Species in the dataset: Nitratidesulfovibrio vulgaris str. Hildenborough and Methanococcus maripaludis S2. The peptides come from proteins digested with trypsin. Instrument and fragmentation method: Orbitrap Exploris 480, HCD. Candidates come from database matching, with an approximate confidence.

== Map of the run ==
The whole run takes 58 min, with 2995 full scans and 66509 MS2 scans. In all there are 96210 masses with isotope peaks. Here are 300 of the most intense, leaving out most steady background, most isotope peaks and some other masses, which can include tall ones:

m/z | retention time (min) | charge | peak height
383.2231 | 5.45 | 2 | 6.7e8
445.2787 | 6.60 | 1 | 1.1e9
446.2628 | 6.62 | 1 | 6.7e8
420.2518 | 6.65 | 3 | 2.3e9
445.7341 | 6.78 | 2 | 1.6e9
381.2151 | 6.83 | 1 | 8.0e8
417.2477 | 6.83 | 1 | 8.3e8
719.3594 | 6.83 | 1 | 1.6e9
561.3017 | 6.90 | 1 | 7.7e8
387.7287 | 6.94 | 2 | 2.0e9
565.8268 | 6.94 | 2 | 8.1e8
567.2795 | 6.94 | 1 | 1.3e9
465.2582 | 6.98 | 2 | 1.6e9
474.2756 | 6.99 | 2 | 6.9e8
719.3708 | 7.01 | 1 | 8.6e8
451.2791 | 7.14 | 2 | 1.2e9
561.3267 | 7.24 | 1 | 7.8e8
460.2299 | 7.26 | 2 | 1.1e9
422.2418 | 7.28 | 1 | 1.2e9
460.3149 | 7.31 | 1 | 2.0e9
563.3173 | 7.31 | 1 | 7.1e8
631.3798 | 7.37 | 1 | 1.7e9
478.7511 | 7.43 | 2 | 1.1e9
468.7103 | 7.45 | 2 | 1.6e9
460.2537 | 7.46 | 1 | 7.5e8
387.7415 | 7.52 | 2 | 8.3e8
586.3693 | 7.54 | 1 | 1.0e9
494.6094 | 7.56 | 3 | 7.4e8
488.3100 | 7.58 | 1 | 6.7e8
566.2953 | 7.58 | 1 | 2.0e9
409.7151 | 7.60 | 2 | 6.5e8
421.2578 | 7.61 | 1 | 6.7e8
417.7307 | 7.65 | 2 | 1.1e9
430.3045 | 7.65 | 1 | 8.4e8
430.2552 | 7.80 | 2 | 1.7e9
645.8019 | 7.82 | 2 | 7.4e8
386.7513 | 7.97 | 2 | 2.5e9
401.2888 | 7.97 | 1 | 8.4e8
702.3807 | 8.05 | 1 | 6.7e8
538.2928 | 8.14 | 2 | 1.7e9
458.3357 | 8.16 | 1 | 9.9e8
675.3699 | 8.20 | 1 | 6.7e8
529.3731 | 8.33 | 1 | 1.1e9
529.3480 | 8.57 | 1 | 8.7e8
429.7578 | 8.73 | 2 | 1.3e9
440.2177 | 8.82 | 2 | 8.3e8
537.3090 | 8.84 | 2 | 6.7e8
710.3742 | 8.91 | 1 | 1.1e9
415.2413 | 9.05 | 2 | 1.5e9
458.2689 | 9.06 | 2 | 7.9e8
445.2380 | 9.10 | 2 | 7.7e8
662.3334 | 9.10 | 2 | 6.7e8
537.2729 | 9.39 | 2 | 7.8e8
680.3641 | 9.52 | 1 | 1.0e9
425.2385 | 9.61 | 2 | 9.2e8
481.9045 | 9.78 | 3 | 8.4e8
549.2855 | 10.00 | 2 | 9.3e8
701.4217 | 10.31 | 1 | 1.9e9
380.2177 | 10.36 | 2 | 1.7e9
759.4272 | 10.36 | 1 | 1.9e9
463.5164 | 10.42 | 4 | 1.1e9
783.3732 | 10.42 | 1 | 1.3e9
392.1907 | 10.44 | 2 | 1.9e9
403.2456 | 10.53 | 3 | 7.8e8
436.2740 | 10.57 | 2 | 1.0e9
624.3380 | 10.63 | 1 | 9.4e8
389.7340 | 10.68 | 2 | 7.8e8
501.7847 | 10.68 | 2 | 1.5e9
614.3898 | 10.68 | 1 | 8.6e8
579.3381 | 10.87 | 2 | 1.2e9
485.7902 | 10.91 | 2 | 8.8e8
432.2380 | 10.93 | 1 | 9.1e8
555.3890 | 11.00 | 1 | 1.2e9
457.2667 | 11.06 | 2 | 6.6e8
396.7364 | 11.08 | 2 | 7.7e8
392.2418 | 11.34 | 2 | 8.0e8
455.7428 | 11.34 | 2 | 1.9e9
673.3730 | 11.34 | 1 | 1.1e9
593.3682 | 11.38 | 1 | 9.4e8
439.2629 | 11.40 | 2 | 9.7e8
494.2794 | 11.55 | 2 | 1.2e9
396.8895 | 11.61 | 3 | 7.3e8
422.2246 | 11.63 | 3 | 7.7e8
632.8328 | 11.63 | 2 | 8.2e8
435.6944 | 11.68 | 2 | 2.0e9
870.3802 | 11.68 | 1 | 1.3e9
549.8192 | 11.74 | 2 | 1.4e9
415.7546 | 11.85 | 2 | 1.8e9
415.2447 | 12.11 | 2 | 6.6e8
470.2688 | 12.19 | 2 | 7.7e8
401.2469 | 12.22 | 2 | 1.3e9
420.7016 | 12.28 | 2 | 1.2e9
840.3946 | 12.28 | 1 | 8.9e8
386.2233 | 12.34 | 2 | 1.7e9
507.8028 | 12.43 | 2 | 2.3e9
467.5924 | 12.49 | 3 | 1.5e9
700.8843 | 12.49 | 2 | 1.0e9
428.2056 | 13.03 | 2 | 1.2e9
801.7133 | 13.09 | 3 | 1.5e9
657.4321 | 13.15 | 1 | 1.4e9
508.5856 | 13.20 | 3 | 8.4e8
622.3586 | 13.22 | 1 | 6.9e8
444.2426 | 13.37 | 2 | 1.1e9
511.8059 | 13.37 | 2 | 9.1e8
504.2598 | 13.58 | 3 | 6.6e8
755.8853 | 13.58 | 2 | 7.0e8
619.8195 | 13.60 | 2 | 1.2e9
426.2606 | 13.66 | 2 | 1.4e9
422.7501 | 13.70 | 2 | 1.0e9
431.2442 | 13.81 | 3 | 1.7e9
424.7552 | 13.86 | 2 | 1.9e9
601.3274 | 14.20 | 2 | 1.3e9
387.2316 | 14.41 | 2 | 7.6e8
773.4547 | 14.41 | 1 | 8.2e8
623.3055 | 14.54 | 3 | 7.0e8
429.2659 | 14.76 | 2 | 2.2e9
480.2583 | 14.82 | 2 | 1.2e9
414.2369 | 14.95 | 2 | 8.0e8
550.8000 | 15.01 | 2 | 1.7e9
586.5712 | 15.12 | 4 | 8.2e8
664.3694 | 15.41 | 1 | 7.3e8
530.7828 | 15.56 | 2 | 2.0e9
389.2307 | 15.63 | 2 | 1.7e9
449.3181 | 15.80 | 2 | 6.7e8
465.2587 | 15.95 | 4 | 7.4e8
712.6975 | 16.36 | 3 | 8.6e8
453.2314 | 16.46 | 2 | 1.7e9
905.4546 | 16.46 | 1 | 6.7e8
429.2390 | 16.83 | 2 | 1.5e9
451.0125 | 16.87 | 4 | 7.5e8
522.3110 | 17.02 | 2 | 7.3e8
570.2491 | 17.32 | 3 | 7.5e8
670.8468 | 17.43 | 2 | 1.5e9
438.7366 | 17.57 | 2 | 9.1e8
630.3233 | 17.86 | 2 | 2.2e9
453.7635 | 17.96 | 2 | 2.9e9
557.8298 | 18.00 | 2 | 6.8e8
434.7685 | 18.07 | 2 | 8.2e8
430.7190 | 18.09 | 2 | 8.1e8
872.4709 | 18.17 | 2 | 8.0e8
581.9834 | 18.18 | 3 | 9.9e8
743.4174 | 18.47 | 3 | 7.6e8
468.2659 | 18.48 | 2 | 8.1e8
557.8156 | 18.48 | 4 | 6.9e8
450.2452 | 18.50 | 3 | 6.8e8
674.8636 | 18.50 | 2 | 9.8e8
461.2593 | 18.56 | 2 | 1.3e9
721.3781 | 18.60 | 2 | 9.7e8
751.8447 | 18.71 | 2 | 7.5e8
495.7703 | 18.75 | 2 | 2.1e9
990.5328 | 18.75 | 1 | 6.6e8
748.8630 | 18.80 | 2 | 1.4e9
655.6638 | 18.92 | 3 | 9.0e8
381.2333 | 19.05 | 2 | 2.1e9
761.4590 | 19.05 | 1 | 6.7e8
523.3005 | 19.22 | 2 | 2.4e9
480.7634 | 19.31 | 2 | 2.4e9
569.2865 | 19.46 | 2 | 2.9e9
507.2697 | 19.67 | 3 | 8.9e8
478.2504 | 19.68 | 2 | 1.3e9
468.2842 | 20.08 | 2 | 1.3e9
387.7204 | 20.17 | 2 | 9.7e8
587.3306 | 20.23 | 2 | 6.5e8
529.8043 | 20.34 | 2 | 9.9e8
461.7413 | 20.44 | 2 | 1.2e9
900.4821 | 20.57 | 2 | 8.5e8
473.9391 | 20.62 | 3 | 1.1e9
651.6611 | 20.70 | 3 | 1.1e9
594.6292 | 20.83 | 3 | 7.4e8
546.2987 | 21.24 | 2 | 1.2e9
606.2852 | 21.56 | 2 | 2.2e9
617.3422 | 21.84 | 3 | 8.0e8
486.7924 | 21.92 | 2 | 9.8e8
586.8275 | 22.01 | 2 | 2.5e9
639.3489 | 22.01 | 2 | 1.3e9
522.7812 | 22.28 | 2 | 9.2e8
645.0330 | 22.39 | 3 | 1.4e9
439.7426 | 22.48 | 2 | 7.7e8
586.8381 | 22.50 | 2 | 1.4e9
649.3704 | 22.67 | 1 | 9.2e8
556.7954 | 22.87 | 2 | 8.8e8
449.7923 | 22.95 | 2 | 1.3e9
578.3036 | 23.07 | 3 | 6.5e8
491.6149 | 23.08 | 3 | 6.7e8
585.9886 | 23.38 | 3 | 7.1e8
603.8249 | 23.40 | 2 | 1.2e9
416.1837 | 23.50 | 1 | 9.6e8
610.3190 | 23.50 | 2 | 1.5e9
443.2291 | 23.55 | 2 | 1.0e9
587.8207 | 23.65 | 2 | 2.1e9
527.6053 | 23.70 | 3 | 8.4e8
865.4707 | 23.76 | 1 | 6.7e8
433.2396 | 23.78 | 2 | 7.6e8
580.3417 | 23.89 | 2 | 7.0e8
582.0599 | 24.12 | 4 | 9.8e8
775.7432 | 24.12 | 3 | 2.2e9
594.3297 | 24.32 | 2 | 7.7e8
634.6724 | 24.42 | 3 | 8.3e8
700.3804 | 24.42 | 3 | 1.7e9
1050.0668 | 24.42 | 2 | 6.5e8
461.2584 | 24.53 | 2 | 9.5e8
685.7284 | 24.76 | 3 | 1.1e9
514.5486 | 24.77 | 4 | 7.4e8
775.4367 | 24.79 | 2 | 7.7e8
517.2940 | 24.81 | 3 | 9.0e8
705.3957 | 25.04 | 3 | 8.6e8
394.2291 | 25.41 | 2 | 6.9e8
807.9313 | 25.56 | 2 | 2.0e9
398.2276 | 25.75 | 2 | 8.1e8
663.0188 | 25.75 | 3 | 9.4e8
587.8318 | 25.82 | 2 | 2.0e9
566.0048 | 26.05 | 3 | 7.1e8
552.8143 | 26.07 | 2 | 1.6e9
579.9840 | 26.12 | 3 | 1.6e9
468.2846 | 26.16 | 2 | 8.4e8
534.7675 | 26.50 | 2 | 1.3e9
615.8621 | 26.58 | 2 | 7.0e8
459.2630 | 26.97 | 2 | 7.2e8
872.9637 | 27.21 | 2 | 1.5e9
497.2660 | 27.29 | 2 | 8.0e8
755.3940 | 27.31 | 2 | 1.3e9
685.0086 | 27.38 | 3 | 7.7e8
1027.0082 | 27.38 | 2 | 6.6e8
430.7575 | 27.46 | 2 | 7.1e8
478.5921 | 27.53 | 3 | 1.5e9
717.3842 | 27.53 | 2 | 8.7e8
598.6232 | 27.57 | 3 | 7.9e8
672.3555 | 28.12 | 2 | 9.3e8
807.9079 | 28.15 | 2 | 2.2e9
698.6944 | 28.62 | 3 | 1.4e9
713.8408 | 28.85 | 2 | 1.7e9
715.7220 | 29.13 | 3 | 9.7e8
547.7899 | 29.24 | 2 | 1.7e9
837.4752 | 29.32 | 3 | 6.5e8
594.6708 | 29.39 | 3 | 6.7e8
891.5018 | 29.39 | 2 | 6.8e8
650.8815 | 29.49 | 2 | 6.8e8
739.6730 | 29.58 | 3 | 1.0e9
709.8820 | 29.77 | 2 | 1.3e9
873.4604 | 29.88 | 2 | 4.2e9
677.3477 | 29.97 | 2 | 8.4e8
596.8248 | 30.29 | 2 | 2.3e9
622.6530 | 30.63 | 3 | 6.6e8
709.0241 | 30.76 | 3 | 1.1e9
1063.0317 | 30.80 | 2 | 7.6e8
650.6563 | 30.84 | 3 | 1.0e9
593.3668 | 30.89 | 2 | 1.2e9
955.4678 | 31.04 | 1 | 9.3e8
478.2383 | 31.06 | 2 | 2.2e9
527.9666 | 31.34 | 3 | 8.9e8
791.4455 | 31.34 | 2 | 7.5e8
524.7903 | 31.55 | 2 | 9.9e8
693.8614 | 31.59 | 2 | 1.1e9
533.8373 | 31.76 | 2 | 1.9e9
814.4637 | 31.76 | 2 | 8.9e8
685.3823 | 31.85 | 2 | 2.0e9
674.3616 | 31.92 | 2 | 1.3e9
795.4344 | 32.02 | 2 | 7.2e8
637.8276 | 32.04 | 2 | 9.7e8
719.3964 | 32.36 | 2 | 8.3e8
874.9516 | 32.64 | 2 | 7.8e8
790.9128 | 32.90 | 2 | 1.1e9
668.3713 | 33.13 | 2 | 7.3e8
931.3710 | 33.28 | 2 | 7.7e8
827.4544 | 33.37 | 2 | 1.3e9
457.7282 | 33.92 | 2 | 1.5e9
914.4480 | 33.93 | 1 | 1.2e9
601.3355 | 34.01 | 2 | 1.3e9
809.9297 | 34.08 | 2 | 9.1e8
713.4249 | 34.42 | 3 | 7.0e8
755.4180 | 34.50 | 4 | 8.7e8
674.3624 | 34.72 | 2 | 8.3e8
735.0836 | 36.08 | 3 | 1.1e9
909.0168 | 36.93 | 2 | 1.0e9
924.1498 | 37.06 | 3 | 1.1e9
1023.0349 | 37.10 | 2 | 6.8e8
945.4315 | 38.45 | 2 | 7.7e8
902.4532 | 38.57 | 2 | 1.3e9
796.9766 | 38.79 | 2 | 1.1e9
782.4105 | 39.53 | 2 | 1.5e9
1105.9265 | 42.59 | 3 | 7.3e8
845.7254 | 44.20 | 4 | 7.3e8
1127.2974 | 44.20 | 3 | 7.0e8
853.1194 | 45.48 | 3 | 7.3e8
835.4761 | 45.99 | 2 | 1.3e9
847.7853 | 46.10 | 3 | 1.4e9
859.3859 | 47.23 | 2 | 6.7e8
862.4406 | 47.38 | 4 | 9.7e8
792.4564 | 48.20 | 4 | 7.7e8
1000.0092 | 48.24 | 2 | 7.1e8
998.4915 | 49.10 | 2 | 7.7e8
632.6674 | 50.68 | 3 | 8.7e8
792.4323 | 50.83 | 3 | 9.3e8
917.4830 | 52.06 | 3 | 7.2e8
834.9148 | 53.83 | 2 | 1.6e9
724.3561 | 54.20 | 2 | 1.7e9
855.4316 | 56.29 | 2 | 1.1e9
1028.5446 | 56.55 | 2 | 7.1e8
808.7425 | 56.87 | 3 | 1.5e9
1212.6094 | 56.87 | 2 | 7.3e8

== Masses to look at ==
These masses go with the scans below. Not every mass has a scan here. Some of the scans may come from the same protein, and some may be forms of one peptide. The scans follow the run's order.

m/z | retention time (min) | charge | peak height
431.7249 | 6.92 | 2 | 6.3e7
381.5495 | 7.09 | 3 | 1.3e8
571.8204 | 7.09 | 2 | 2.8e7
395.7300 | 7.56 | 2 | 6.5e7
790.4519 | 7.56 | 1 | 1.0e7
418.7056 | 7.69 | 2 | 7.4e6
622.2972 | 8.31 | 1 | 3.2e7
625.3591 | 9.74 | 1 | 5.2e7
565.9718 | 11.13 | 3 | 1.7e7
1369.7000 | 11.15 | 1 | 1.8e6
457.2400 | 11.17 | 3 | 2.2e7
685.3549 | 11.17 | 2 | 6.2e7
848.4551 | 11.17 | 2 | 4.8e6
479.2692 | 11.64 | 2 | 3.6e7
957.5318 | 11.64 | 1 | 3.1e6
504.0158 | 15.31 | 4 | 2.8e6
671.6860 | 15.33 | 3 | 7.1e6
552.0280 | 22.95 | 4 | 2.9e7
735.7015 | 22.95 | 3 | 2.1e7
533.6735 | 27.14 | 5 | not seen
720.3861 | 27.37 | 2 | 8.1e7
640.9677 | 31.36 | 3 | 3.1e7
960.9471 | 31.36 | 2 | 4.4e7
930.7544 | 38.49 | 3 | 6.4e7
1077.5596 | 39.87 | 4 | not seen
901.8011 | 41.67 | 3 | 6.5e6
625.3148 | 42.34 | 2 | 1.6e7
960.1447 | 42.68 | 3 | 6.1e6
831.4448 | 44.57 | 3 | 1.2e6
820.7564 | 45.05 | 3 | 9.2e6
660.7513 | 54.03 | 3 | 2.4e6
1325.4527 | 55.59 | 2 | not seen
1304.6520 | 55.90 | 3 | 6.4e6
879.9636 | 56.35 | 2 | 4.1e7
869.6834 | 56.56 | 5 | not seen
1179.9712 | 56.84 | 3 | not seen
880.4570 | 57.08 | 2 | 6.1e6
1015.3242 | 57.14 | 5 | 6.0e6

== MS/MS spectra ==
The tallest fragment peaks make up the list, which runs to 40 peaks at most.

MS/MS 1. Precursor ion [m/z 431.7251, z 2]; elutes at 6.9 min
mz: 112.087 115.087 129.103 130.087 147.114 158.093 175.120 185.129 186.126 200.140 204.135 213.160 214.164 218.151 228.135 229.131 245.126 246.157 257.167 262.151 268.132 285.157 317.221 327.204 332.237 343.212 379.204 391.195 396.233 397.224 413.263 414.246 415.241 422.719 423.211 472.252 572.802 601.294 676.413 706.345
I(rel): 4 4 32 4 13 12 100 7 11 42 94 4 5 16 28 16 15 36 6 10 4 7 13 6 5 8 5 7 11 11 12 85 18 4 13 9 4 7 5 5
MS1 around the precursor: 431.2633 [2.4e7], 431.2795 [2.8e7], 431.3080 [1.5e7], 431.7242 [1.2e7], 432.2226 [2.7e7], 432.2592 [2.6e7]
Fragment ions:
175.120  y1 +R
262.151  y2 +S
391.195  y3 +E
706.345  y6 +LSD
472.252  b4
601.294  b5 +E
158.093  y1-NH3
245.126  y2-NH3
422.719  parent-H2O^2
423.211  parent-NH3^2
112.087  imm(R-NH3)
Shortlist:
1. RLSDESR (0.90)
Source protein: Adenylate kinase (adkA, Q6LYG0, Methanococcus maripaludis)

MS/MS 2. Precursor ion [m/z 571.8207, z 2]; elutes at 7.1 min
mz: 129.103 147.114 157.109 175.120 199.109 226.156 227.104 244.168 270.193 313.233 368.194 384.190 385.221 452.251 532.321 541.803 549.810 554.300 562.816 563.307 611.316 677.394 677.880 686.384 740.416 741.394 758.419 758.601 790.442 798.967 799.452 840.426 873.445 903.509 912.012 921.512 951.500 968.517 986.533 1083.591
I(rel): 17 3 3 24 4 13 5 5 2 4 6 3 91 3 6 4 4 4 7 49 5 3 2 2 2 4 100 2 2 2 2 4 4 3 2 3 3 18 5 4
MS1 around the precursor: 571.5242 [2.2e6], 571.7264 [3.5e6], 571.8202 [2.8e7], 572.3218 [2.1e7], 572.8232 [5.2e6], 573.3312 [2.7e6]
Fragment ions:
175.120  y1 +R
532.321  y4 +TQK
758.419  y6 +PE
873.445  y7 +D
986.533  y8 +L
270.193  b2 +RL
385.221  b3 +D
611.316  b5 +PE
840.426  b7 +TQ
968.517  b8 +K
157.109  y1-H2O
740.416  y6-H2O
741.394  y6-NH3
368.194  b3-NH3
951.500  b8-NH3
562.816  parent-H2O^2
563.307  parent-NH3^2
199.109  internal PE-CO
227.104  internal PE
Shortlist:
1. RLDPETQKR (0.99)
Source protein: Adenylate kinase (adkA, Q6LYG0, Methanococcus maripaludis)

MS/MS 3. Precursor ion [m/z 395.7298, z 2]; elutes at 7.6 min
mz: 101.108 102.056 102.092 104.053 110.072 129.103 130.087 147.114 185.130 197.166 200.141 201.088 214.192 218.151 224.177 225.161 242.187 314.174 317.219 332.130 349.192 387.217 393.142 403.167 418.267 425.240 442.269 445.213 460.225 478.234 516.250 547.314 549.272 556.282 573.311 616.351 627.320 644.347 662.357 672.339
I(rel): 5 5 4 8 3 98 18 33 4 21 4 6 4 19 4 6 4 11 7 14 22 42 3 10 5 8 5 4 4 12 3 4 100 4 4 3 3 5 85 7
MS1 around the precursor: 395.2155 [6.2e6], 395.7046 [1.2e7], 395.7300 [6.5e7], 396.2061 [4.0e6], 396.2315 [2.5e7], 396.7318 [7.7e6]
Fragment ions:
147.114  y1 +K
218.151  y2 +A
349.192  y3 +M
478.234  y4 +E
549.272  y5 +A
662.357  y6 +I
242.187  b2 +KI
442.269  b4 +AE
573.311  b5 +M
644.347  b6 +A
129.103  y1-H2O
130.087  y1-NH3
200.141  y2-H2O
460.225  y4-H2O
224.177  b2-H2O
225.161  b2-NH3
425.240  b4-NH3
556.282  b5-NH3
627.320  b6-NH3
101.108  a1
214.192  a2
616.351  a6
387.217  parent-NH3^2
185.130  internal IA
201.088  internal AE
314.174  internal IAE
332.130  internal AEM
403.167  internal AEMA
445.213  internal IAEM
102.056  imm(E)
104.053  imm(M)
Shortlist:
1. KIAEMAK (0.99)
Source protein: Adenylate kinase (adkA, Q6LYG0, Methanococcus maripaludis)

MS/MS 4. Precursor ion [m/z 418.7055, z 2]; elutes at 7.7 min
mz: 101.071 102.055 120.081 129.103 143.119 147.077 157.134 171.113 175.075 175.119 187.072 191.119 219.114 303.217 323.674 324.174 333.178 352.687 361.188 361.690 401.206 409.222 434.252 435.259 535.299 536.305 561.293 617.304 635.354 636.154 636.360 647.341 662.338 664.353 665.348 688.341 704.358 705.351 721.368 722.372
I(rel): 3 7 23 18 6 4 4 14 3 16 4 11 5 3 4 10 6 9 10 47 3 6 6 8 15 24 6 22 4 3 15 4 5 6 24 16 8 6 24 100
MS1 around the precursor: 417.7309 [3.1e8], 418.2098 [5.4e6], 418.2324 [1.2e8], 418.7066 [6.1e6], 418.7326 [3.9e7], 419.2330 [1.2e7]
Fragment ions: none
Shortlist: no confident match

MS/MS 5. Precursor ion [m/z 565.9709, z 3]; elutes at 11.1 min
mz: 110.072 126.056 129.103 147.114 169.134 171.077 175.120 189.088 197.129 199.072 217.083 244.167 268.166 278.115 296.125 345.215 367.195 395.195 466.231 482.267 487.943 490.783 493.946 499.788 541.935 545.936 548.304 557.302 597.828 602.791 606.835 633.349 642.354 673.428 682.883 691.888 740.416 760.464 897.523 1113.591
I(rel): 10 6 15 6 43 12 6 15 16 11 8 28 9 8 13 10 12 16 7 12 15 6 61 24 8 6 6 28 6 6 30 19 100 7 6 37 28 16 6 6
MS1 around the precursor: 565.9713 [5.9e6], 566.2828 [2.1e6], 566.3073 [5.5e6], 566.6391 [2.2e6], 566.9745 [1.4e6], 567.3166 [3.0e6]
Fragment ions:
147.114  y1 +K
244.167  y2 +P
345.215  y3 +T
673.428  y6 +TVK
760.464  y7 +S
897.523  y8 +H
499.788  y9^2 +T
1113.591  y10 +D
557.302  y10^2
606.835  y11^2 +V
642.354  y12^2 +A
691.888  y13^2 +V
740.416  y14^2 +P
493.946  y14^3
217.083  b2 +ES
129.103  y1-H2O
490.783  y9-H2O^2
597.828  y11-H2O^2
633.349  y12-H2O^2
682.883  y13-H2O^2
199.072  b2-H2O
296.125  b3-H2O
395.195  b4-H2O
466.231  b5-H2O
189.088  a2
169.134  internal PV-CO
197.129  internal PV
268.166  internal PVA
482.267  internal PVAVD
110.072  imm(H)
Shortlist:
1. ESPVAVDTHSTVKTPK (0.99)
Source protein: Adenylate kinase (adkA, Q6LYG0, Methanococcus maripaludis)

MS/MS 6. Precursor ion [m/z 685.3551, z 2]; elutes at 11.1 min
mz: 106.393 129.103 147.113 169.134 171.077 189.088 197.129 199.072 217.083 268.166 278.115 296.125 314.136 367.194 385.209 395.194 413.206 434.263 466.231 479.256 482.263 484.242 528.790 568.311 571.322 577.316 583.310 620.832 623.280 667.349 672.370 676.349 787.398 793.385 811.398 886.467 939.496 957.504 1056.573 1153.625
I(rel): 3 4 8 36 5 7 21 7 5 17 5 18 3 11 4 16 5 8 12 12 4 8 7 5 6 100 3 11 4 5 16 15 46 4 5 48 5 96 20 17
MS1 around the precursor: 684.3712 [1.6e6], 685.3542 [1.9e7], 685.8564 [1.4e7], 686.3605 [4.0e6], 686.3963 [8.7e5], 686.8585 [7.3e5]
Compared with scan 5, the neutral mass is about 326.20 Da lighter. Recurring here: that scan's b2 and y1. Moved by the same mass, divided by the ion's charge: scan 5's y7 to 434.263 (y4 here), y8 to 571.322 (y5 here), y10 to 787.398 (y7 here), y12^2 to 479.256 (y9^2 here), y13^2 to 528.790 (y10^2 here).
Fragment ions:
147.113  y1 +K
434.263  y4 +STV
571.322  y5 +H
672.370  y6 +T
787.398  y7 +D
886.467  y8 +V
957.504  y9 +A
479.256  y9^2
1056.573  y10 +V
528.790  y10^2
1153.625  y11 +P
577.316  y11^2
620.832  y12^2 +S
217.083  b2 +ES
314.136  b3 +P
413.206  b4 +V
484.242  b5 +A
583.310  b6 +V
129.103  y1-H2O
939.496  y9-H2O
568.311  y11-H2O^2
199.072  b2-H2O
296.125  b3-H2O
395.194  b4-H2O
466.231  b5-H2O
189.088  a2
385.209  a4
676.349  parent-H2O^2
169.134  internal PV-CO
197.129  internal PV
268.166  internal PVA
482.263  internal PVAVD
Shortlist:
1. ESPVAVDTHSTVK (0.99)
Source protein: Adenylate kinase (adkA, Q6LYG0, Methanococcus maripaludis)

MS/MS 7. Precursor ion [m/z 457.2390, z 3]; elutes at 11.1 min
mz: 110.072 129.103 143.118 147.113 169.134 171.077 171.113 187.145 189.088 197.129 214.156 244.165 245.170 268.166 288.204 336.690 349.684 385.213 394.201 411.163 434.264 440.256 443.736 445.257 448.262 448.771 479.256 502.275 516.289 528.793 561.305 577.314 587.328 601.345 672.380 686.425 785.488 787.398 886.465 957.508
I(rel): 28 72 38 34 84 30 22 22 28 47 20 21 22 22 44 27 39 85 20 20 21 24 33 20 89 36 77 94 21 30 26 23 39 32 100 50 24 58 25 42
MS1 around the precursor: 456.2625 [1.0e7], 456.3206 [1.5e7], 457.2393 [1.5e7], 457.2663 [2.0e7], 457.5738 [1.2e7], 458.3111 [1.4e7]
Same neutral mass as scan 6, in a different charge state and at about the same time. Recurring here: scan 6's y4, y6, y7, y8, y9, y9^2, y10^2 and y11^2.
Fragment ions:
147.113  y1 +K
434.264  y4 +STV
672.380  y6 +TH
336.690  y6^2
787.398  y7 +D
394.201  y7^2
886.465  y8 +V
443.736  y8^2
957.508  y9 +A
479.256  y9^2
528.793  y10^2 +V
577.314  y11^2 +P
385.213  y11^3
129.103  y1-H2O
189.088  a2
268.166  internal PVA
110.072  imm(H)
Shortlist:
1. ESPVAVDTHSTVK (0.99)
Source protein: Adenylate kinase (adkA, Q6LYG0, Methanococcus maripaludis)

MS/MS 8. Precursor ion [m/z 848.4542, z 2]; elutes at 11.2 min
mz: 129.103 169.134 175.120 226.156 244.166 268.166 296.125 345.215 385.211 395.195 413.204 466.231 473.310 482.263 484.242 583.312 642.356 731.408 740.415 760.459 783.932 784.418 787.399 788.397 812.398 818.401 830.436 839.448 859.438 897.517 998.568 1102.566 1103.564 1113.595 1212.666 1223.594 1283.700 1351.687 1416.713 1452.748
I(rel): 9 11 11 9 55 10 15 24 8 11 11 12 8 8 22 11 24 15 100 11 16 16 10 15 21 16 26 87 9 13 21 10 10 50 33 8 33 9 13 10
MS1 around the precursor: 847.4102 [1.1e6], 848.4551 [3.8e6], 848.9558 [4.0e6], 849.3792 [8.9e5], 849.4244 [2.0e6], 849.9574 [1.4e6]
The same neutral mass as scan 5, in a different charge state and at about the same time. Recurring here: that scan's y2, y3, y7, y8, y10, y12^2 and y14^2.
Fragment ions:
244.166  y2 +PK
345.215  y3 +T
473.310  y4 +K
760.459  y7 +STV
897.517  y8 +H
998.568  y9 +T
1113.595  y10 +D
1212.666  y11 +V
1283.700  y12 +A
642.356  y12^2
740.415  y14^2 +PV
783.932  y15^2 +S
413.204  b4
484.242  b5 +A
583.312  b6 +V
1223.594  b12
1351.687  b13 +K
1452.748  b14 +T
129.103  y1-H2O
226.156  y2-H2O
731.408  y14-H2O^2
296.125  b3-H2O
395.195  b4-H2O
466.231  b5-H2O
385.211  a4
839.448  parent-H2O^2
268.166  internal PVA
482.263  internal PVAVD
Shortlist:
1. ESPVAVDTHSTVKTPK (0.99)
Source protein: Adenylate kinase (adkA, Q6LYG0, Methanococcus maripaludis)

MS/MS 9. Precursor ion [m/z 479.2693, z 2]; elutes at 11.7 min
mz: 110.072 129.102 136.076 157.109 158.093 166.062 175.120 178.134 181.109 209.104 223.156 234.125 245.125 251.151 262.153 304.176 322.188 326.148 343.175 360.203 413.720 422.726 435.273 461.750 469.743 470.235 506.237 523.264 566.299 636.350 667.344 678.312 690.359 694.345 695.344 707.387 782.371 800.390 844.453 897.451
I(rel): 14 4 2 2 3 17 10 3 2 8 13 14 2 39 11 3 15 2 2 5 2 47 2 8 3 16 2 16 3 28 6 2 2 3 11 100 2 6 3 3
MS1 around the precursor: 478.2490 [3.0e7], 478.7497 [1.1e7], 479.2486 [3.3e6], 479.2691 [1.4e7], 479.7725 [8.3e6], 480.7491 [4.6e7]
Fragment ions:
175.120  y1 +R
360.203  y3 +GQ
523.264  y4 +Y
636.350  y5 +L
707.387  y6 +A
844.453  y7 +H
422.726  y7^2
251.151  b2 +LH
322.188  b3 +A
435.273  b4 +L
157.109  y1-H2O
158.093  y1-NH3
343.175  y3-NH3
506.237  y4-NH3
690.359  y6-NH3
304.176  b3-H2O
223.156  a2
181.109  internal HA-CO
209.104  internal HA
110.072  imm(H)
136.076  imm(Y)
Shortlist:
1. LHALYGQR (0.99)
Source protein: Lipoprotein, putative (DVU_2583, Q728M0, Nitratidesulfovibrio vulgaris)

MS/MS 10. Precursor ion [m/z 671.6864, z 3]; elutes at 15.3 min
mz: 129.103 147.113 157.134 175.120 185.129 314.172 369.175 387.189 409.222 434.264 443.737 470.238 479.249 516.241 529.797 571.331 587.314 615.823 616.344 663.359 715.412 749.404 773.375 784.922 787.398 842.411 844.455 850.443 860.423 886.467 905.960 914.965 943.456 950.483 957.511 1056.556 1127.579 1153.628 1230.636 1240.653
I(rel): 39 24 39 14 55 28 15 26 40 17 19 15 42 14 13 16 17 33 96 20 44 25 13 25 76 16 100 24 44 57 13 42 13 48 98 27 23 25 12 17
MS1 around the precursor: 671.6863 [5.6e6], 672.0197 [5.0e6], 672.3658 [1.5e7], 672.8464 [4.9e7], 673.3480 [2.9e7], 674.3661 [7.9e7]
Against scan 6, the neutral mass is about 643.34 Da heavier. The peaks in common include that scan's y1, y4, y7, y8, y9 and y11. Moved by the same mass, divided by the ion's charge: that scan's b2 to 860.423 (b8 here), b5 to 1127.579 (b11 here), y10^2 to 850.443 (y16^2 here).
Fragment ions:
147.113  y1 +K
434.264  y4 +STV
787.398  y7 +DTH
886.467  y8 +V
443.737  y8^2
957.511  y9 +A
1153.628  y11 +PV
1240.653  y12 +S
749.404  y14^2 +KE
784.922  y15^2 +A
850.443  y16^2 +M
914.965  y17^2 +E
950.483  y18^2 +A
185.129  b2 +IA
314.172  b3 +E
860.423  b8
1127.579  b11 +PVA
129.103  y1-H2O
905.960  y17-H2O^2
842.411  b8-H2O
470.238  b9-H2O^2
157.134  a2
Shortlist:
1. IAEMAKESPVAVDTHSTVK (0.99)
Source protein: Adenylate kinase (adkA, Q6LYG0, Methanococcus maripaludis)
Looks chimeric with: IGDTIEVPEKSR, 2+, precursor 672.36. Ions: y1 175.120, b4 387.189, y5 616.344, y6 715.412, y7 844.455, y11 1230.636

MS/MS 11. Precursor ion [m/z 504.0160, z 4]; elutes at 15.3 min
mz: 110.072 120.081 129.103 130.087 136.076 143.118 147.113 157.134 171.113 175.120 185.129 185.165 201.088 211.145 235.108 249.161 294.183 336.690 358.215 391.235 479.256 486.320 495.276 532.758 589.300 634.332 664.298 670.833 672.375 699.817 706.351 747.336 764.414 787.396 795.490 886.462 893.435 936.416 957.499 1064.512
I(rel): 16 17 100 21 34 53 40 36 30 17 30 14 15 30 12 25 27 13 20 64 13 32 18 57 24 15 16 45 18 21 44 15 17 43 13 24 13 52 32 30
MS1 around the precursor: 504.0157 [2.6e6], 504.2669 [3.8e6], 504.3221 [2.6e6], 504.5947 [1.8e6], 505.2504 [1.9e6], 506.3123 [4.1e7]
Same neutral mass as scan 10, in a different charge state and at about the same time. The peaks in common include that scan's b2, y1, y7, y8 and y9.
Fragment ions:
147.113  y1 +K
672.375  y6
336.690  y6^2
787.396  y7 +D
886.462  y8 +V
957.499  y9 +A
479.256  y9^2
185.129  b2 +IA
129.103  y1-H2O
130.087  y1-NH3
157.134  a2
110.072  imm(H)
Shortlist:
1. IAEMAKESPVAVDTHSTVK (0.90)
Source protein: Adenylate kinase (adkA, Q6LYG0, Methanococcus maripaludis)

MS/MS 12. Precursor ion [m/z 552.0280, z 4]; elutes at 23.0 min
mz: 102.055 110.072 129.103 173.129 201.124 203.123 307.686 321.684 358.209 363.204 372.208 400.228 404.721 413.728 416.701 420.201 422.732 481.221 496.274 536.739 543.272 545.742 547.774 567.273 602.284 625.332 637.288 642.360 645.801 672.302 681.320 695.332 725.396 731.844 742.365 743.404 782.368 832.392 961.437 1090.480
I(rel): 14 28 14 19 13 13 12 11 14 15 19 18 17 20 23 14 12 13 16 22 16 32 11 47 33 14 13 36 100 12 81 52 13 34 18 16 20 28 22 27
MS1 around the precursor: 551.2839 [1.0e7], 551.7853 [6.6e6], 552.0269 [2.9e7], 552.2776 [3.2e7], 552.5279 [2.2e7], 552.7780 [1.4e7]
Fragment ions:
420.201  y3 +MNR
567.273  y4 +F
695.332  y5 +Q
832.392  y6 +H
416.701  y6^2
961.437  y7 +E
481.221  y7^2
1090.480  y8 +E
545.742  y8^2
602.284  y9^2 +I
645.801  y10^2 +S
681.320  y11^2 +A
731.844  y12^2 +T
782.368  y13^2 +T
400.228  b3 +KRD
642.360  b5 +LE
321.684  b5^2
743.404  b6 +T
372.208  b6^2
422.732  b7^2 +T
536.739  y8-H2O^2
637.288  y10-NH3^2
625.332  b5-NH3
725.396  b6-H2O
363.204  b6-H2O^2
413.728  b7-H2O^2
547.774  parent-NH3^4
173.129  internal SI-CO
201.124  internal SI
102.055  imm(E)
110.072  imm(H)
Shortlist:
1. KRDLETTASIEEHQFMNR (0.99)
Source protein: Adenylate kinase (adkA, Q6LYG0, Methanococcus maripaludis)

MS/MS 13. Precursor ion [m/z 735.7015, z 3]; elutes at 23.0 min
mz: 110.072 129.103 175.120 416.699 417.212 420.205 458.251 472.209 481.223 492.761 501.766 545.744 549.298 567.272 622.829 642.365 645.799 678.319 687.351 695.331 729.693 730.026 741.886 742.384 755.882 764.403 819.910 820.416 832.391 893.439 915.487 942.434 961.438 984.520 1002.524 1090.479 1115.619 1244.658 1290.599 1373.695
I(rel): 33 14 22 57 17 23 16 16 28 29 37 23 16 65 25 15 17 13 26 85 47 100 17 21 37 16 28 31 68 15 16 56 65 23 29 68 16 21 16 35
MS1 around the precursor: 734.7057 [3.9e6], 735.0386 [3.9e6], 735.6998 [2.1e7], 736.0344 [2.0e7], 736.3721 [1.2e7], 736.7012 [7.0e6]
Same neutral mass as scan 12, at another charge and at about the same time. Recurring here: scan 12's y5, y6, y6^2, y7, y7^2, y8, y8^2 and y10^2.
Fragment ions:
175.120  y1 +R
420.205  y3 +MN
567.272  y4 +F
695.331  y5 +Q
832.391  y6 +H
416.699  y6^2
961.438  y7 +E
481.223  y7^2
1090.479  y8 +E
545.744  y8^2
1290.599  y10 +SI
645.799  y10^2
642.365  b5
915.487  b8 +TTA
458.251  b8^2
1002.524  b9 +S
501.766  b9^2
1115.619  b10 +I
1244.658  b11 +E
622.829  b11^2
1373.695  b12 +E
687.351  b12^2
755.882  b13^2 +H
819.910  b14^2 +Q
893.439  b15^2 +F
472.209  y7-H2O^2
984.520  b9-H2O
492.761  b9-H2O^2
549.298  b10-H2O^2
729.693  parent-H2O^3
730.026  parent-NH3^3
110.072  imm(H)
820.416  b14^2 iso1
Shortlist:
1. KRDLETTASIEEHQFMNR (0.99)
Source protein: Adenylate kinase (adkA, Q6LYG0, Methanococcus maripaludis)

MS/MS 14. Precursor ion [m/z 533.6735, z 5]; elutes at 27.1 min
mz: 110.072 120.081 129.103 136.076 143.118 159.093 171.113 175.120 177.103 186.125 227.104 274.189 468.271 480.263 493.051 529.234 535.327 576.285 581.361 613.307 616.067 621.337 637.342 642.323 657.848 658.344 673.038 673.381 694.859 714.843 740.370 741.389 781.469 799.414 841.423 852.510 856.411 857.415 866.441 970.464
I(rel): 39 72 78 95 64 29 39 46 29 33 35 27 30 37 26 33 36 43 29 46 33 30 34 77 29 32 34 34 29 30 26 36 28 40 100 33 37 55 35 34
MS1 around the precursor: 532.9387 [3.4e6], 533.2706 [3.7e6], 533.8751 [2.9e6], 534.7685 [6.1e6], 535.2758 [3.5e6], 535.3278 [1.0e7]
Fragment ions: none
Shortlist: no reliable match

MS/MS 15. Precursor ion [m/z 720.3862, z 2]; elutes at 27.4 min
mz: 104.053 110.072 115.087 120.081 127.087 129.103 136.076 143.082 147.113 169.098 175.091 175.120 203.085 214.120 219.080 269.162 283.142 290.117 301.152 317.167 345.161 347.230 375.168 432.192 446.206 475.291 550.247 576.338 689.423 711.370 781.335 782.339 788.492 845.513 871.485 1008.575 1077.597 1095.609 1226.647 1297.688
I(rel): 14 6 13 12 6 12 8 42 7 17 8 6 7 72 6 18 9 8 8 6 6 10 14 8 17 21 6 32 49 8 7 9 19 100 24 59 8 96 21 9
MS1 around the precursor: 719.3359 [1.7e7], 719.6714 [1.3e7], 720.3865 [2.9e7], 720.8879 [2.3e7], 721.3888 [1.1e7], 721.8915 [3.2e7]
Fragment ions:
147.113  y1 +K
347.230  y3 +TV
475.291  y5 +GA
576.338  y6 +T
689.423  y7 +L
788.492  y8 +V
845.513  y9 +G
1008.575  y10 +Y
1095.609  y11 +S
1226.647  y12 +M
1297.688  y13 +A
143.082  b2 +AA
214.120  b3 +A
345.161  b4 +M
432.192  b5 +S
129.103  y1-H2O
1077.597  y11-H2O
115.087  a2
317.167  a4
175.091  internal AM-CO
203.085  internal AM
219.080  internal MS
290.117  internal AMS
104.053  imm(M)
136.076  imm(Y)
Shortlist:
1. AAAMSYGVLTGATVK (0.99)
Source protein: Adenylate kinase (adkA, Q6LYG0, Methanococcus maripaludis)

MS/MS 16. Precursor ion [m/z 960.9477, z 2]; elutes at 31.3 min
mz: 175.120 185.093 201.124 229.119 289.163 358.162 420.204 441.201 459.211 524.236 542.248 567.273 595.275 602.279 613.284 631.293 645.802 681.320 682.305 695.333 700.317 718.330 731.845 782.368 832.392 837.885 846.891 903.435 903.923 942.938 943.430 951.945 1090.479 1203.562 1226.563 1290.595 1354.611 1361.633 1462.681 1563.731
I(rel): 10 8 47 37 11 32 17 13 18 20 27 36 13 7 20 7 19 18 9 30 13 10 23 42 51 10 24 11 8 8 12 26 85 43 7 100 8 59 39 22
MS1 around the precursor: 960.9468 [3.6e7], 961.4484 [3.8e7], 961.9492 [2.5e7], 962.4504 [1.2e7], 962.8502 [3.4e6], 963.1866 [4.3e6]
Against scan 13, this peptide measures about 284.20 Da lighter. The peaks in common include that scan's y1, y3, y4, y5, y6, y8, y10 and y10^2. Moved by the same mass: scan 13's b5 to 358.162 (b3 here), b8 to 631.293 (b6 here), b9 to 718.330 (b7 here).
Fragment ions:
175.120  y1 +R
289.163  y2 +N
420.204  y3 +M
567.273  y4 +F
695.333  y5 +Q
832.392  y6 +H
1090.479  y8 +EE
1203.562  y9 +I
602.279  y9^2
1290.595  y10 +S
645.802  y10^2
1361.633  y11 +A
681.320  y11^2
1462.681  y12 +T
731.845  y12^2
1563.731  y13 +T
782.368  y13^2
846.891  y14^2 +E
903.435  y15^2 +L
229.119  b2 +DL
358.162  b3 +E
459.211  b4 +T
631.293  b6 +TA
718.330  b7 +S
1226.563  b11
1354.611  b12 +Q
943.430  y7-H2O
837.885  y14-H2O^2
441.201  b4-H2O
542.248  b5-H2O
613.284  b6-H2O
700.317  b7-H2O
201.124  a2
951.945  parent-H2O^2
Shortlist:
1. DLETTASIEEHQFMNR (0.99)
Source protein: Adenylate kinase (adkA, Q6LYG0, Methanococcus maripaludis)

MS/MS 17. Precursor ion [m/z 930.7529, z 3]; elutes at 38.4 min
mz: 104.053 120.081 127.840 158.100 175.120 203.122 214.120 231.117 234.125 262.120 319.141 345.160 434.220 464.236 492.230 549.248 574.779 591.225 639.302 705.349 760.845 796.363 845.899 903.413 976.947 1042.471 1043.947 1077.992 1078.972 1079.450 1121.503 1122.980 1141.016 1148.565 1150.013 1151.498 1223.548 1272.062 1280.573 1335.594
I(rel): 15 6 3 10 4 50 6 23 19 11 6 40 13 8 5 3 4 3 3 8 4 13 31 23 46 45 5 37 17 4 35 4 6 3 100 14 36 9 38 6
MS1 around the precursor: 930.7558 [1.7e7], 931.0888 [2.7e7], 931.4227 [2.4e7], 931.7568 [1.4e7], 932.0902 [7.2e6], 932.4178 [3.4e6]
Fragment ions:
175.120  y1 +R
434.220  y3 +QM
705.349  y5 +RD
574.779  y10^2
639.302  y11^2 +E
760.845  y13^2 +NE
796.363  y14^2 +A
845.899  y15^2 +V
903.413  y16^2 +D
976.947  y17^2 +F
1042.471  y18^2 +M
1077.992  y19^2 +A
1150.013  y21^2 +GS
1223.548  y22^2 +F
1280.573  y23^2 +N
231.117  b2 +MV
345.160  b3 +N
492.230  b4 +F
549.248  b5 +G
1121.503  b21^2
1141.016  y21-H2O^2
1272.062  y23-NH3^2
203.122  a2
464.236  a4
214.120  internal VN
234.125  internal NF-CO
262.120  internal NF
319.141  internal NFG
104.053  imm(M)
120.081  imm(F)
Shortlist:
1. MVNFGSAMFDVANEEGLASDRDQMR (0.99)
Source protein: Adenylate kinase (adkA, Q6LYG0, Methanococcus maripaludis)

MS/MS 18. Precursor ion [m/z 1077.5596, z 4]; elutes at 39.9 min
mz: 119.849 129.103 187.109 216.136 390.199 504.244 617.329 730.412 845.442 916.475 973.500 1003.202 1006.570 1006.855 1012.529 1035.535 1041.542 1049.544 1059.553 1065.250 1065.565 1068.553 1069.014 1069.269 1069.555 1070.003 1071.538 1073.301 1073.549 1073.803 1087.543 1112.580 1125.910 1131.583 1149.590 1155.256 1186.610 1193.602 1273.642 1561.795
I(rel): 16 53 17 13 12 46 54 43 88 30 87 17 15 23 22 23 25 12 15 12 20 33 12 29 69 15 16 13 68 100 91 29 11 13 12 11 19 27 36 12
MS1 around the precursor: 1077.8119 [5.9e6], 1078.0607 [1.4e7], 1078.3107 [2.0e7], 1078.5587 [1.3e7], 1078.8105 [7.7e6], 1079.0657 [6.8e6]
Fragment ions: none
Shortlist: no confident match

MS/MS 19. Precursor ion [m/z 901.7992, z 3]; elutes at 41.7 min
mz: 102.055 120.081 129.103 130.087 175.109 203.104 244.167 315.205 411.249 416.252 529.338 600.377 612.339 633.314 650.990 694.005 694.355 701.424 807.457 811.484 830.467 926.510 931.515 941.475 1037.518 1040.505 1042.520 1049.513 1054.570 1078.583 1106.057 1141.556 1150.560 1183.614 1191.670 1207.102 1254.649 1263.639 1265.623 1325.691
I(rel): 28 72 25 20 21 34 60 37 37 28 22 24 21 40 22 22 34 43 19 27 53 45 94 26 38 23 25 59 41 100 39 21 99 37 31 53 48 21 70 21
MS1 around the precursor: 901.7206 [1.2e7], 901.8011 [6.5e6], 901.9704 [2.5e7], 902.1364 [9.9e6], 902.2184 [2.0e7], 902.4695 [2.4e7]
Fragment ions:
411.249  y3 +HVR
811.484  y7
926.510  y8 +D
1054.570  y9 +Q
1183.614  y10 +E
1254.649  y11 +A
1325.691  y12 +A
807.457  b7
1037.518  b9 +DD
1265.623  b11 +LD
633.314  b11^2
1207.102  b22-NH3^2
102.055  imm(E)
120.081  imm(F)
Shortlist:
1. SRVFGFIDDLDLAAEQDSTLVHVR (0.90)
Source protein: Lipoprotein, putative (DVU_2583, Q728M0, Nitratidesulfovibrio vulgaris)
Looks chimeric with: TTPEGSIKPFEGKPEAGDLESELLFTETALTAPK, 4+, precursor 901.72. Ions: b2 203.104, y2 244.167, y3 315.205, y4 416.252, y5 529.338, y6 600.377, y7 701.424, y8 830.467, y9 931.515, y10 1078.583, y11 1191.670

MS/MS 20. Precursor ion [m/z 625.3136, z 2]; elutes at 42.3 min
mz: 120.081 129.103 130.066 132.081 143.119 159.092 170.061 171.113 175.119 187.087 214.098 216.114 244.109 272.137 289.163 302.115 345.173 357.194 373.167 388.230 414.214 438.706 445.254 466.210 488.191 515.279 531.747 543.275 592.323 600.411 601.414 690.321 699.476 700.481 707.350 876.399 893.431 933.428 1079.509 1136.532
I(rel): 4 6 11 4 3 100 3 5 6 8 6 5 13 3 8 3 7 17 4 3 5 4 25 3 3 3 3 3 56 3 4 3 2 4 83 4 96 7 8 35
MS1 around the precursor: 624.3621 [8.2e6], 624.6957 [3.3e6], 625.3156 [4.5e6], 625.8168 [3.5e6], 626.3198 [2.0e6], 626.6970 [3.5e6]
Fragment ions:
175.119  y1 +R
289.163  y2 +N
388.230  y3 +V
445.254  y4 +G
592.323  y5 +F
707.350  y6 +D
893.431  y7 +W
1079.509  y8 +W
1136.532  y9 +G
171.113  b2 +LG
357.194  b3 +W
543.275  b4 +W
272.137  y2-NH3
690.321  y6-NH3
345.173  y6-H2O^2
876.399  y7-NH3
438.706  y7-NH3^2
531.747  y8-NH3^2
143.119  a2
515.279  a4
216.114  internal GW-CO
244.109  internal GW
302.115  internal WD
373.167  internal WW
488.191  internal WWD
120.081  imm(F)
159.092  imm(W)
Shortlist:
1. LGWWDFGVNR (0.99)
Source protein: Lipoprotein, putative (DVU_2583, Q728M0, Nitratidesulfovibrio vulgaris)

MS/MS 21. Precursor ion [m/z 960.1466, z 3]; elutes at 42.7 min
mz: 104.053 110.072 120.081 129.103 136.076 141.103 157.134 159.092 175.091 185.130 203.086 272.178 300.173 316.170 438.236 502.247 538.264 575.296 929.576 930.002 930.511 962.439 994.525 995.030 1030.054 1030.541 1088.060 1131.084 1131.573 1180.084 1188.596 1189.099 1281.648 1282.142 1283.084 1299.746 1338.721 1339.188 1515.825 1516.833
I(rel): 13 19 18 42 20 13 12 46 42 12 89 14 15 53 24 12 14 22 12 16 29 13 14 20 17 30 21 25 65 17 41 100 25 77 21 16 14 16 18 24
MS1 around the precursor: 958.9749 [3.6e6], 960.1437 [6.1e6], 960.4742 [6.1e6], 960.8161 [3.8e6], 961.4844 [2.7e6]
Fragment ions: none
Shortlist: no confident match

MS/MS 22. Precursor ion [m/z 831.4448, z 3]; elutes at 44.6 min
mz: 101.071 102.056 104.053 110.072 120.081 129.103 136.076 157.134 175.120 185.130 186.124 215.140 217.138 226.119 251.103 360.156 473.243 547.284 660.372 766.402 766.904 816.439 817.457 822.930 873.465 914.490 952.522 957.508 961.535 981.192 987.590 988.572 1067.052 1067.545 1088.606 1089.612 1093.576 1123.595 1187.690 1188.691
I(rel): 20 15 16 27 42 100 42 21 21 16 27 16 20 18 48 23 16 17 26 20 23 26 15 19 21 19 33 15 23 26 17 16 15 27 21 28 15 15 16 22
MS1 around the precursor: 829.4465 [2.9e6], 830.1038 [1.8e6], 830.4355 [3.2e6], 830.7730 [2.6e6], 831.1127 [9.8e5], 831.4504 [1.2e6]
Fragment ions:
175.120  y1 +R
766.402  y14^2
215.140  b2 +TL
961.535  b8
952.522  b18^2
1093.576  b20-NH3^2
102.056  imm(E)
120.081  imm(F)
136.076  imm(Y)
766.904  y14^2 iso1
Shortlist:
1. TLAYEARRFPAAAETALAWLDR (0.25)
2. NVQFALNSAKLDASATSILTEAAR selected as M+1 (0.05)
The evidence is split between these peptides.
Source protein: Uncharacterized protein (DVU_1752, Q72B84, Nitratidesulfovibrio vulgaris), if the peptide is right

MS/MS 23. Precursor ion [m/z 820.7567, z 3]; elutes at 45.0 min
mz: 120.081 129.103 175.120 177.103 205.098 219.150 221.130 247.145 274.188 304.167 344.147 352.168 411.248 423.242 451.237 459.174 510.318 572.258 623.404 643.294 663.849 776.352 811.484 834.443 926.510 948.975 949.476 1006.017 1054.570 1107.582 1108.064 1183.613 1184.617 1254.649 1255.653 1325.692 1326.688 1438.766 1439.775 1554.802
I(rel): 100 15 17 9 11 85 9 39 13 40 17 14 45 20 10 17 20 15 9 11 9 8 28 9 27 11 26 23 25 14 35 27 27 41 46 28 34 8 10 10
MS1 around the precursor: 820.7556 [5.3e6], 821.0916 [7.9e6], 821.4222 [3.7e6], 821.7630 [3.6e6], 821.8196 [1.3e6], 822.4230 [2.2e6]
Compared with scan 19, this peptide measures about 243.13 Da lighter. Recurring here: that scan's y3, y7, y8, y9, y10, y11 and y12.
Fragment ions:
175.120  y1 +R
274.188  y2 +V
411.248  y3 +H
510.318  y4 +V
623.404  y5 +L
811.484  y7 +ST
926.510  y8 +D
1054.570  y9 +Q
1183.613  y10 +E
1254.649  y11 +A
1325.692  y12 +A
1438.766  y13 +L
948.975  y17^2
247.145  b2 +VF
304.167  b3 +G
451.237  b4 +F
219.150  a2
423.242  a4
177.103  internal FG-CO
205.098  internal FG
344.147  internal IDD
352.168  internal FGF
459.174  internal DDLD
120.081  imm(F)
1184.617  y10 iso1
1255.653  y11 iso1
1326.688  y12 iso1
1439.775  y13 iso1
Shortlist:
1. VFGFIDDLDLAAEQDSTLVHVR (0.99)
Source protein: Lipoprotein, putative (DVU_2583, Q728M0, Nitratidesulfovibrio vulgaris)

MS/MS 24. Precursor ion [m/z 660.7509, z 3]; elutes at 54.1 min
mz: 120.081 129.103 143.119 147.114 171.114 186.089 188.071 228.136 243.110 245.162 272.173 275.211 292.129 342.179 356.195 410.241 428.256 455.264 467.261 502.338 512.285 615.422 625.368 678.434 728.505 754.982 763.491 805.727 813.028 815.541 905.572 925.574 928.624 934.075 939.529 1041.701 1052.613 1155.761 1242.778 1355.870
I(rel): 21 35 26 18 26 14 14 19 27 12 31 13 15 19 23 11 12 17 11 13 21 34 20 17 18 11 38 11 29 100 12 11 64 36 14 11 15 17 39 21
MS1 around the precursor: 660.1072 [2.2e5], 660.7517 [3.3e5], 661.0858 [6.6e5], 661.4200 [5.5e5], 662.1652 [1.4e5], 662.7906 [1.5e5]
Fragment ions:
147.114  y1 +K
275.211  y2 +K
502.338  y4 +NL
615.422  y5 +L
728.505  y6 +I
815.541  y7 +S
928.624  y8 +L
1041.701  y9 +L
1155.761  y10 +N
1242.778  y11 +S
1355.870  y12 +I
678.434  y12^2
763.491  y14^2 +GI
813.028  y15^2 +V
905.572  y17^2 +GQ
934.075  y18^2 +G
171.114  b2 +IG
228.136  b3 +G
356.195  b4 +Q
455.264  b5 +V
512.285  b6 +G
625.368  b7 +I
939.529  b10 +ISN
1052.613  b11 +L
129.103  y1-H2O
754.982  y14-NH3^2
925.574  y18-NH3^2
143.119  a2
186.089  internal GQ
243.110  internal GGQ
342.179  internal GGQV
Shortlist:
1. IGGQVGIISNLLSILNLKK (0.99)
Source protein: ADP-specific phosphofructokinase (pfkC, Q6LXQ3, Methanococcus maripaludis)

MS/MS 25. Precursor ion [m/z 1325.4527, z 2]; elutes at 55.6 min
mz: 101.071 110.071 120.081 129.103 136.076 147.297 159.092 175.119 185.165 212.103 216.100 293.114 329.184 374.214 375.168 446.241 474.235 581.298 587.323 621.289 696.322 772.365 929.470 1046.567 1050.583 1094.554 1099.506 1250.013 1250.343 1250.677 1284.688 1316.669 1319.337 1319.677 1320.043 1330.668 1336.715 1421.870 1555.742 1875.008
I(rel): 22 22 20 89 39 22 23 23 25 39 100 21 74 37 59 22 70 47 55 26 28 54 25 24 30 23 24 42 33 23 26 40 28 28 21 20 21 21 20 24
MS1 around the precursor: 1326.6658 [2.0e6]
Fragment ions: none
Shortlist: unassigned

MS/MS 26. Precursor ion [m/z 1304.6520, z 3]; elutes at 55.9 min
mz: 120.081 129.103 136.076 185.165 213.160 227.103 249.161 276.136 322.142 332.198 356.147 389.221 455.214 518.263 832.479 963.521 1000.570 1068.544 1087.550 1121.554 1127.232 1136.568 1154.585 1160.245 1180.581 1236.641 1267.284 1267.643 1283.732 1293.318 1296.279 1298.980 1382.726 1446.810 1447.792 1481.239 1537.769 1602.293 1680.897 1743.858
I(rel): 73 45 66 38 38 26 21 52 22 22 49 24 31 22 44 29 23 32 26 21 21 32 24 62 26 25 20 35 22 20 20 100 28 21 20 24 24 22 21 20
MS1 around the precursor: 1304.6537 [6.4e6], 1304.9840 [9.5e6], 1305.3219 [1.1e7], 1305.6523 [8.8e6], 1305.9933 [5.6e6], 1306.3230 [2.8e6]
Fragment ions: none
Shortlist: no peptide assigned

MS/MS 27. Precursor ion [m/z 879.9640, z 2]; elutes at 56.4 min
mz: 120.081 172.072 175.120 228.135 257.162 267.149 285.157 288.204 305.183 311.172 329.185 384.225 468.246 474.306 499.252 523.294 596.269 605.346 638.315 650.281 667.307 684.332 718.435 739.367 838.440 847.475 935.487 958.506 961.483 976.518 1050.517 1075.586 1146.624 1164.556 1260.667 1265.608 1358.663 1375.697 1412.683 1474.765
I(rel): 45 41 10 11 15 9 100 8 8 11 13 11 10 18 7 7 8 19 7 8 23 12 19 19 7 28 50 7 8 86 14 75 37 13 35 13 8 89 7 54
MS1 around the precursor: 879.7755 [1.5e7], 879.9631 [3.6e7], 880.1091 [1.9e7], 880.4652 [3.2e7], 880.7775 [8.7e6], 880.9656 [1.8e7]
Fragment ions:
175.120  y1 +R
288.204  y2 +L
474.306  y4 +SV
605.346  y5 +M
718.435  y6 +L
847.475  y7 +E
976.518  y8 +E
1075.586  y9 +V
1146.624  y10 +A
1260.667  y11 +N
1375.697  y12 +D
1474.765  y13 +V
172.072  b2 +NG
285.157  b3 +L
384.225  b4 +V
499.252  b5 +D
684.332  b7 +NA
958.506  y8-H2O
1358.663  y12-NH3
267.149  b3-H2O
596.269  b6-NH3
667.307  b7-NH3
257.162  a3
Shortlist:
1. NGLVDNAVEELMSVLR (0.99)
Source protein: Adenylate kinase (adkA, Q6LYG0, Methanococcus maripaludis)
Looks chimeric with: INTLASMFTVFFTNDPVTDFASAK, 3+, precursor 879.77. Ions: b2 228.135, y3 305.183, b3 329.185, y6 638.315, y7 739.367, y8 838.440, y9 935.487, y10 1050.517, y11 1164.556, y12 1265.608, y13 1412.683

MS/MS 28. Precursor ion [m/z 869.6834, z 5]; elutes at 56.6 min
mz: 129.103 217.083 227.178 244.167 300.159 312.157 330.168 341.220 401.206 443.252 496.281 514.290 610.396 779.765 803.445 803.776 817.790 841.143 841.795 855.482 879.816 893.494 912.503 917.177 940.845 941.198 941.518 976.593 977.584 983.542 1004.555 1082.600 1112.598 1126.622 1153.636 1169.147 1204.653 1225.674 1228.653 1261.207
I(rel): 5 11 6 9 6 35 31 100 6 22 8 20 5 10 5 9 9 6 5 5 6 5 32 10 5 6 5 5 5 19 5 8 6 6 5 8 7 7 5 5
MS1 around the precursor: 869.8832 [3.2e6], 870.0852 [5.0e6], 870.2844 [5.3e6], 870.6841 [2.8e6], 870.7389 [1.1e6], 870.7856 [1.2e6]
Fragment ions: none
Shortlist: unassigned

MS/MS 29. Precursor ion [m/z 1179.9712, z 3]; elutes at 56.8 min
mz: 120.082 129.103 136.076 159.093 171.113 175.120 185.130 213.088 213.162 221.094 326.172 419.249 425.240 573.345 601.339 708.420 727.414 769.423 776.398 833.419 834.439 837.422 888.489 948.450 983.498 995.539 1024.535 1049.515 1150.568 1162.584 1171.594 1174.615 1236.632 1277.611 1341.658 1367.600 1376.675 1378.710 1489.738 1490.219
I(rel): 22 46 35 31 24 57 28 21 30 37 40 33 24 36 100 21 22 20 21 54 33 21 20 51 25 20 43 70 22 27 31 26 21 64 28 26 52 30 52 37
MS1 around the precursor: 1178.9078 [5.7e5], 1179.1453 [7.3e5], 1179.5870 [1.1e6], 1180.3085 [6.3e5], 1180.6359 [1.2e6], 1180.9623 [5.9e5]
Fragment ions:
175.120  y1 +R
419.249  y3 +LM
776.398  y6 +DEI
833.419  y7 +G
948.450  y8 +D
1277.611  y11 +VET
1376.675  y12 +V
221.094  b2 +GY
601.339  b6
769.423  b8 +PA
573.345  a6
171.113  internal GL
213.088  internal PD
213.162  internal VL
326.172  internal PDI
425.240  internal PDIV
136.076  imm(Y)
159.093  imm(W)
Shortlist:
1. GYLPGLPAWVLTELNPDIVIVVETDGDEILMR (0.90)
Source protein: Adenylate kinase (adkA, Q6LYG0, Methanococcus maripaludis)

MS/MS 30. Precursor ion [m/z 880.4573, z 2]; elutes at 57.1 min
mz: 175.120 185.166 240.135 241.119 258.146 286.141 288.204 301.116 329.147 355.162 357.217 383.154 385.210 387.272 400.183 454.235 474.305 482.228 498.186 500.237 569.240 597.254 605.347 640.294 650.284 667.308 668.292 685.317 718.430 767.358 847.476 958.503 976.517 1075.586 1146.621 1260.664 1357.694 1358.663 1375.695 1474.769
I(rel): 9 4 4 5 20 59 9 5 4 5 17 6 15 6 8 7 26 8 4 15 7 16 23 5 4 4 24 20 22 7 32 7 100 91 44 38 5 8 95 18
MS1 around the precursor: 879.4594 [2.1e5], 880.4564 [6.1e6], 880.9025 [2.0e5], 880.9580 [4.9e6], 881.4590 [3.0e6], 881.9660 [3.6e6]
Relative to scan 27, the neutral mass is about 0.99 Da heavier. The peaks in common include that scan's y6, y7, y8, y9, y10, y11, y12 and y13. Shifted by that mass: scan 27's b3 to 286.141, b4 to 385.210, b5 to 500.237, b7 to 685.317.
Fragment ions:
175.120  y1 +R
288.204  y2 +L
387.272  y3 +V
474.305  y4 +S
605.347  y5 +M
718.430  y6 +L
847.476  y7 +E
976.517  y8 +E
1075.586  y9 +V
1146.621  y10 +A
1260.664  y11 +N
1375.695  y12 +D
1474.769  y13 +V
286.141  b3 +N[+0.9840]GL
385.210  b4 +V
500.237  b5 +D
685.317  b7 +NA
958.503  y8-H2O
1357.694  y12-H2O
1358.663  y12-NH3
482.228  b5-H2O
597.254  b6-NH3
667.308  b7-H2O
668.292  b7-NH3
767.358  b8-NH3
258.146  a3
357.217  a4
301.116  internal DNA
329.147  internal VDN
400.183  internal VDNA
Shortlist:
1. N[+0.9840]GLVDNAVEELMSVLR (0.95)
Source protein: Adenylate kinase (adkA, Q6LYG0, Methanococcus maripaludis)

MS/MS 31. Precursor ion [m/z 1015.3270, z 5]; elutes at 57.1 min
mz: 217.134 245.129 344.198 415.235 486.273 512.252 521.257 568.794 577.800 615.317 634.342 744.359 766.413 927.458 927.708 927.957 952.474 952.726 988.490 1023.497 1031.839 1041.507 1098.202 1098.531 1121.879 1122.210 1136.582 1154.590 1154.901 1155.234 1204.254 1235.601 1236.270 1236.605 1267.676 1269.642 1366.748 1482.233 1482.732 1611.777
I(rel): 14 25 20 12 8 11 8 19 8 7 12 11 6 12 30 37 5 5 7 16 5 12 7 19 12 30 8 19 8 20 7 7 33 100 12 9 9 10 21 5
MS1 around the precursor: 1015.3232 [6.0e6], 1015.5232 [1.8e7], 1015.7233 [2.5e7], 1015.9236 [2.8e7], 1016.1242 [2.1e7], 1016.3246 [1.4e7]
Fragment ions: none
Shortlist: not identified

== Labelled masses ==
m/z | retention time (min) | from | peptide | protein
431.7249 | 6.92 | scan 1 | RLSDESR | adkA
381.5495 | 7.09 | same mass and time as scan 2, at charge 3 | RLDPETQKR | adkA
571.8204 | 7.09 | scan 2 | RLDPETQKR | adkA
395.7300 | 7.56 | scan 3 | KIAEMAK | adkA
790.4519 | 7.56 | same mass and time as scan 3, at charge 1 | KIAEMAK | adkA
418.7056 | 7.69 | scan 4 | unassigned | -
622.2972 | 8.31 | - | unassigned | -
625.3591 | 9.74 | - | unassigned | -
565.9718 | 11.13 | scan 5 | ESPVAVDTHSTVKTPK | adkA
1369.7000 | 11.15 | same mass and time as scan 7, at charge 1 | ESPVAVDTHSTVK | adkA
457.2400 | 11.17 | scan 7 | ESPVAVDTHSTVK | adkA
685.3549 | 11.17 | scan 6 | ESPVAVDTHSTVK | adkA
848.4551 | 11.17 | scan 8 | ESPVAVDTHSTVKTPK | adkA
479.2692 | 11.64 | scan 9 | LHALYGQR | Lipoprotein, putative (Q728M0)
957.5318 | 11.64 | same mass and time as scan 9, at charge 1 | LHALYGQR | Lipoprotein, putative (Q728M0)
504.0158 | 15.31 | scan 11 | IAEMAKESPVAVDTHSTVK | adkA
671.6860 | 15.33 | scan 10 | IAEMAKESPVAVDTHSTVK | adkA
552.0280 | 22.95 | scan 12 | KRDLETTASIEEHQFMNR | adkA
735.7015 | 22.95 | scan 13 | KRDLETTASIEEHQFMNR | adkA
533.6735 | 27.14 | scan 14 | unassigned | -
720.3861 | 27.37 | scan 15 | AAAMSYGVLTGATVK | adkA
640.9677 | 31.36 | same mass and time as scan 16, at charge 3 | DLETTASIEEHQFMNR | adkA
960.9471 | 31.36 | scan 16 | DLETTASIEEHQFMNR | adkA
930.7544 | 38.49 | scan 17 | MVNFGSAMFDVANEEGLASDRDQMR | adkA
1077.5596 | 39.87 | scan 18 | unassigned | -
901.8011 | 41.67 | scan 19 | SRVFGFIDDLDLAAEQDSTLVHVR | Lipoprotein, putative (Q728M0)
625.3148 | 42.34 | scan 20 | LGWWDFGVNR | Lipoprotein, putative (Q728M0)
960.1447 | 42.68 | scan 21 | unassigned | -
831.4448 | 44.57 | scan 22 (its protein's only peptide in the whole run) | TLAYEARRFPAAAETALAWLDR (only a guess) | Uncharacterized protein (Q72B84), if the peptide is right (rests on one peptide)
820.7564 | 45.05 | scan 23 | VFGFIDDLDLAAEQDSTLVHVR | Lipoprotein, putative (Q728M0)
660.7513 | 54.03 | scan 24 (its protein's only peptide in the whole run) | IGGQVGIISNLLSILNLKK | pfkC (rests on one peptide)
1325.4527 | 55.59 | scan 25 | unassigned | -
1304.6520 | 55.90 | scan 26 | unassigned | -
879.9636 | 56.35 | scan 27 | NGLVDNAVEELMSVLR | adkA
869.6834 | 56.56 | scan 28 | unassigned | -
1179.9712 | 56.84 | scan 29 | GYLPGLPAWVLTELNPDIVIVVETDGDEILMR | adkA
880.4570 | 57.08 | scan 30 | N[+0.9840]GLVDNAVEELMSVLR | adkA
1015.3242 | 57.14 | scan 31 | unassigned | -

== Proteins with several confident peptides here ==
- Scans 1, 2, 3, 5, 6, 7, 8, 10, 11, 12, 13, 15, 16, 17, 27, 29 and 30: 12 peptides of Adenylate kinase (adkA, Q6LYG0, Methanococcus maripaludis). These scans cover residues 36-69, 77-171 and 177-192 of its 192 residues.
- Scans 9, 19, 20 and 23: 4 peptides of Lipoprotein, putative (DVU_2583, Q728M0, Nitratidesulfovibrio vulgaris). These scans cover residues 115-138, 143-152 and 158-165 of its 168 residues.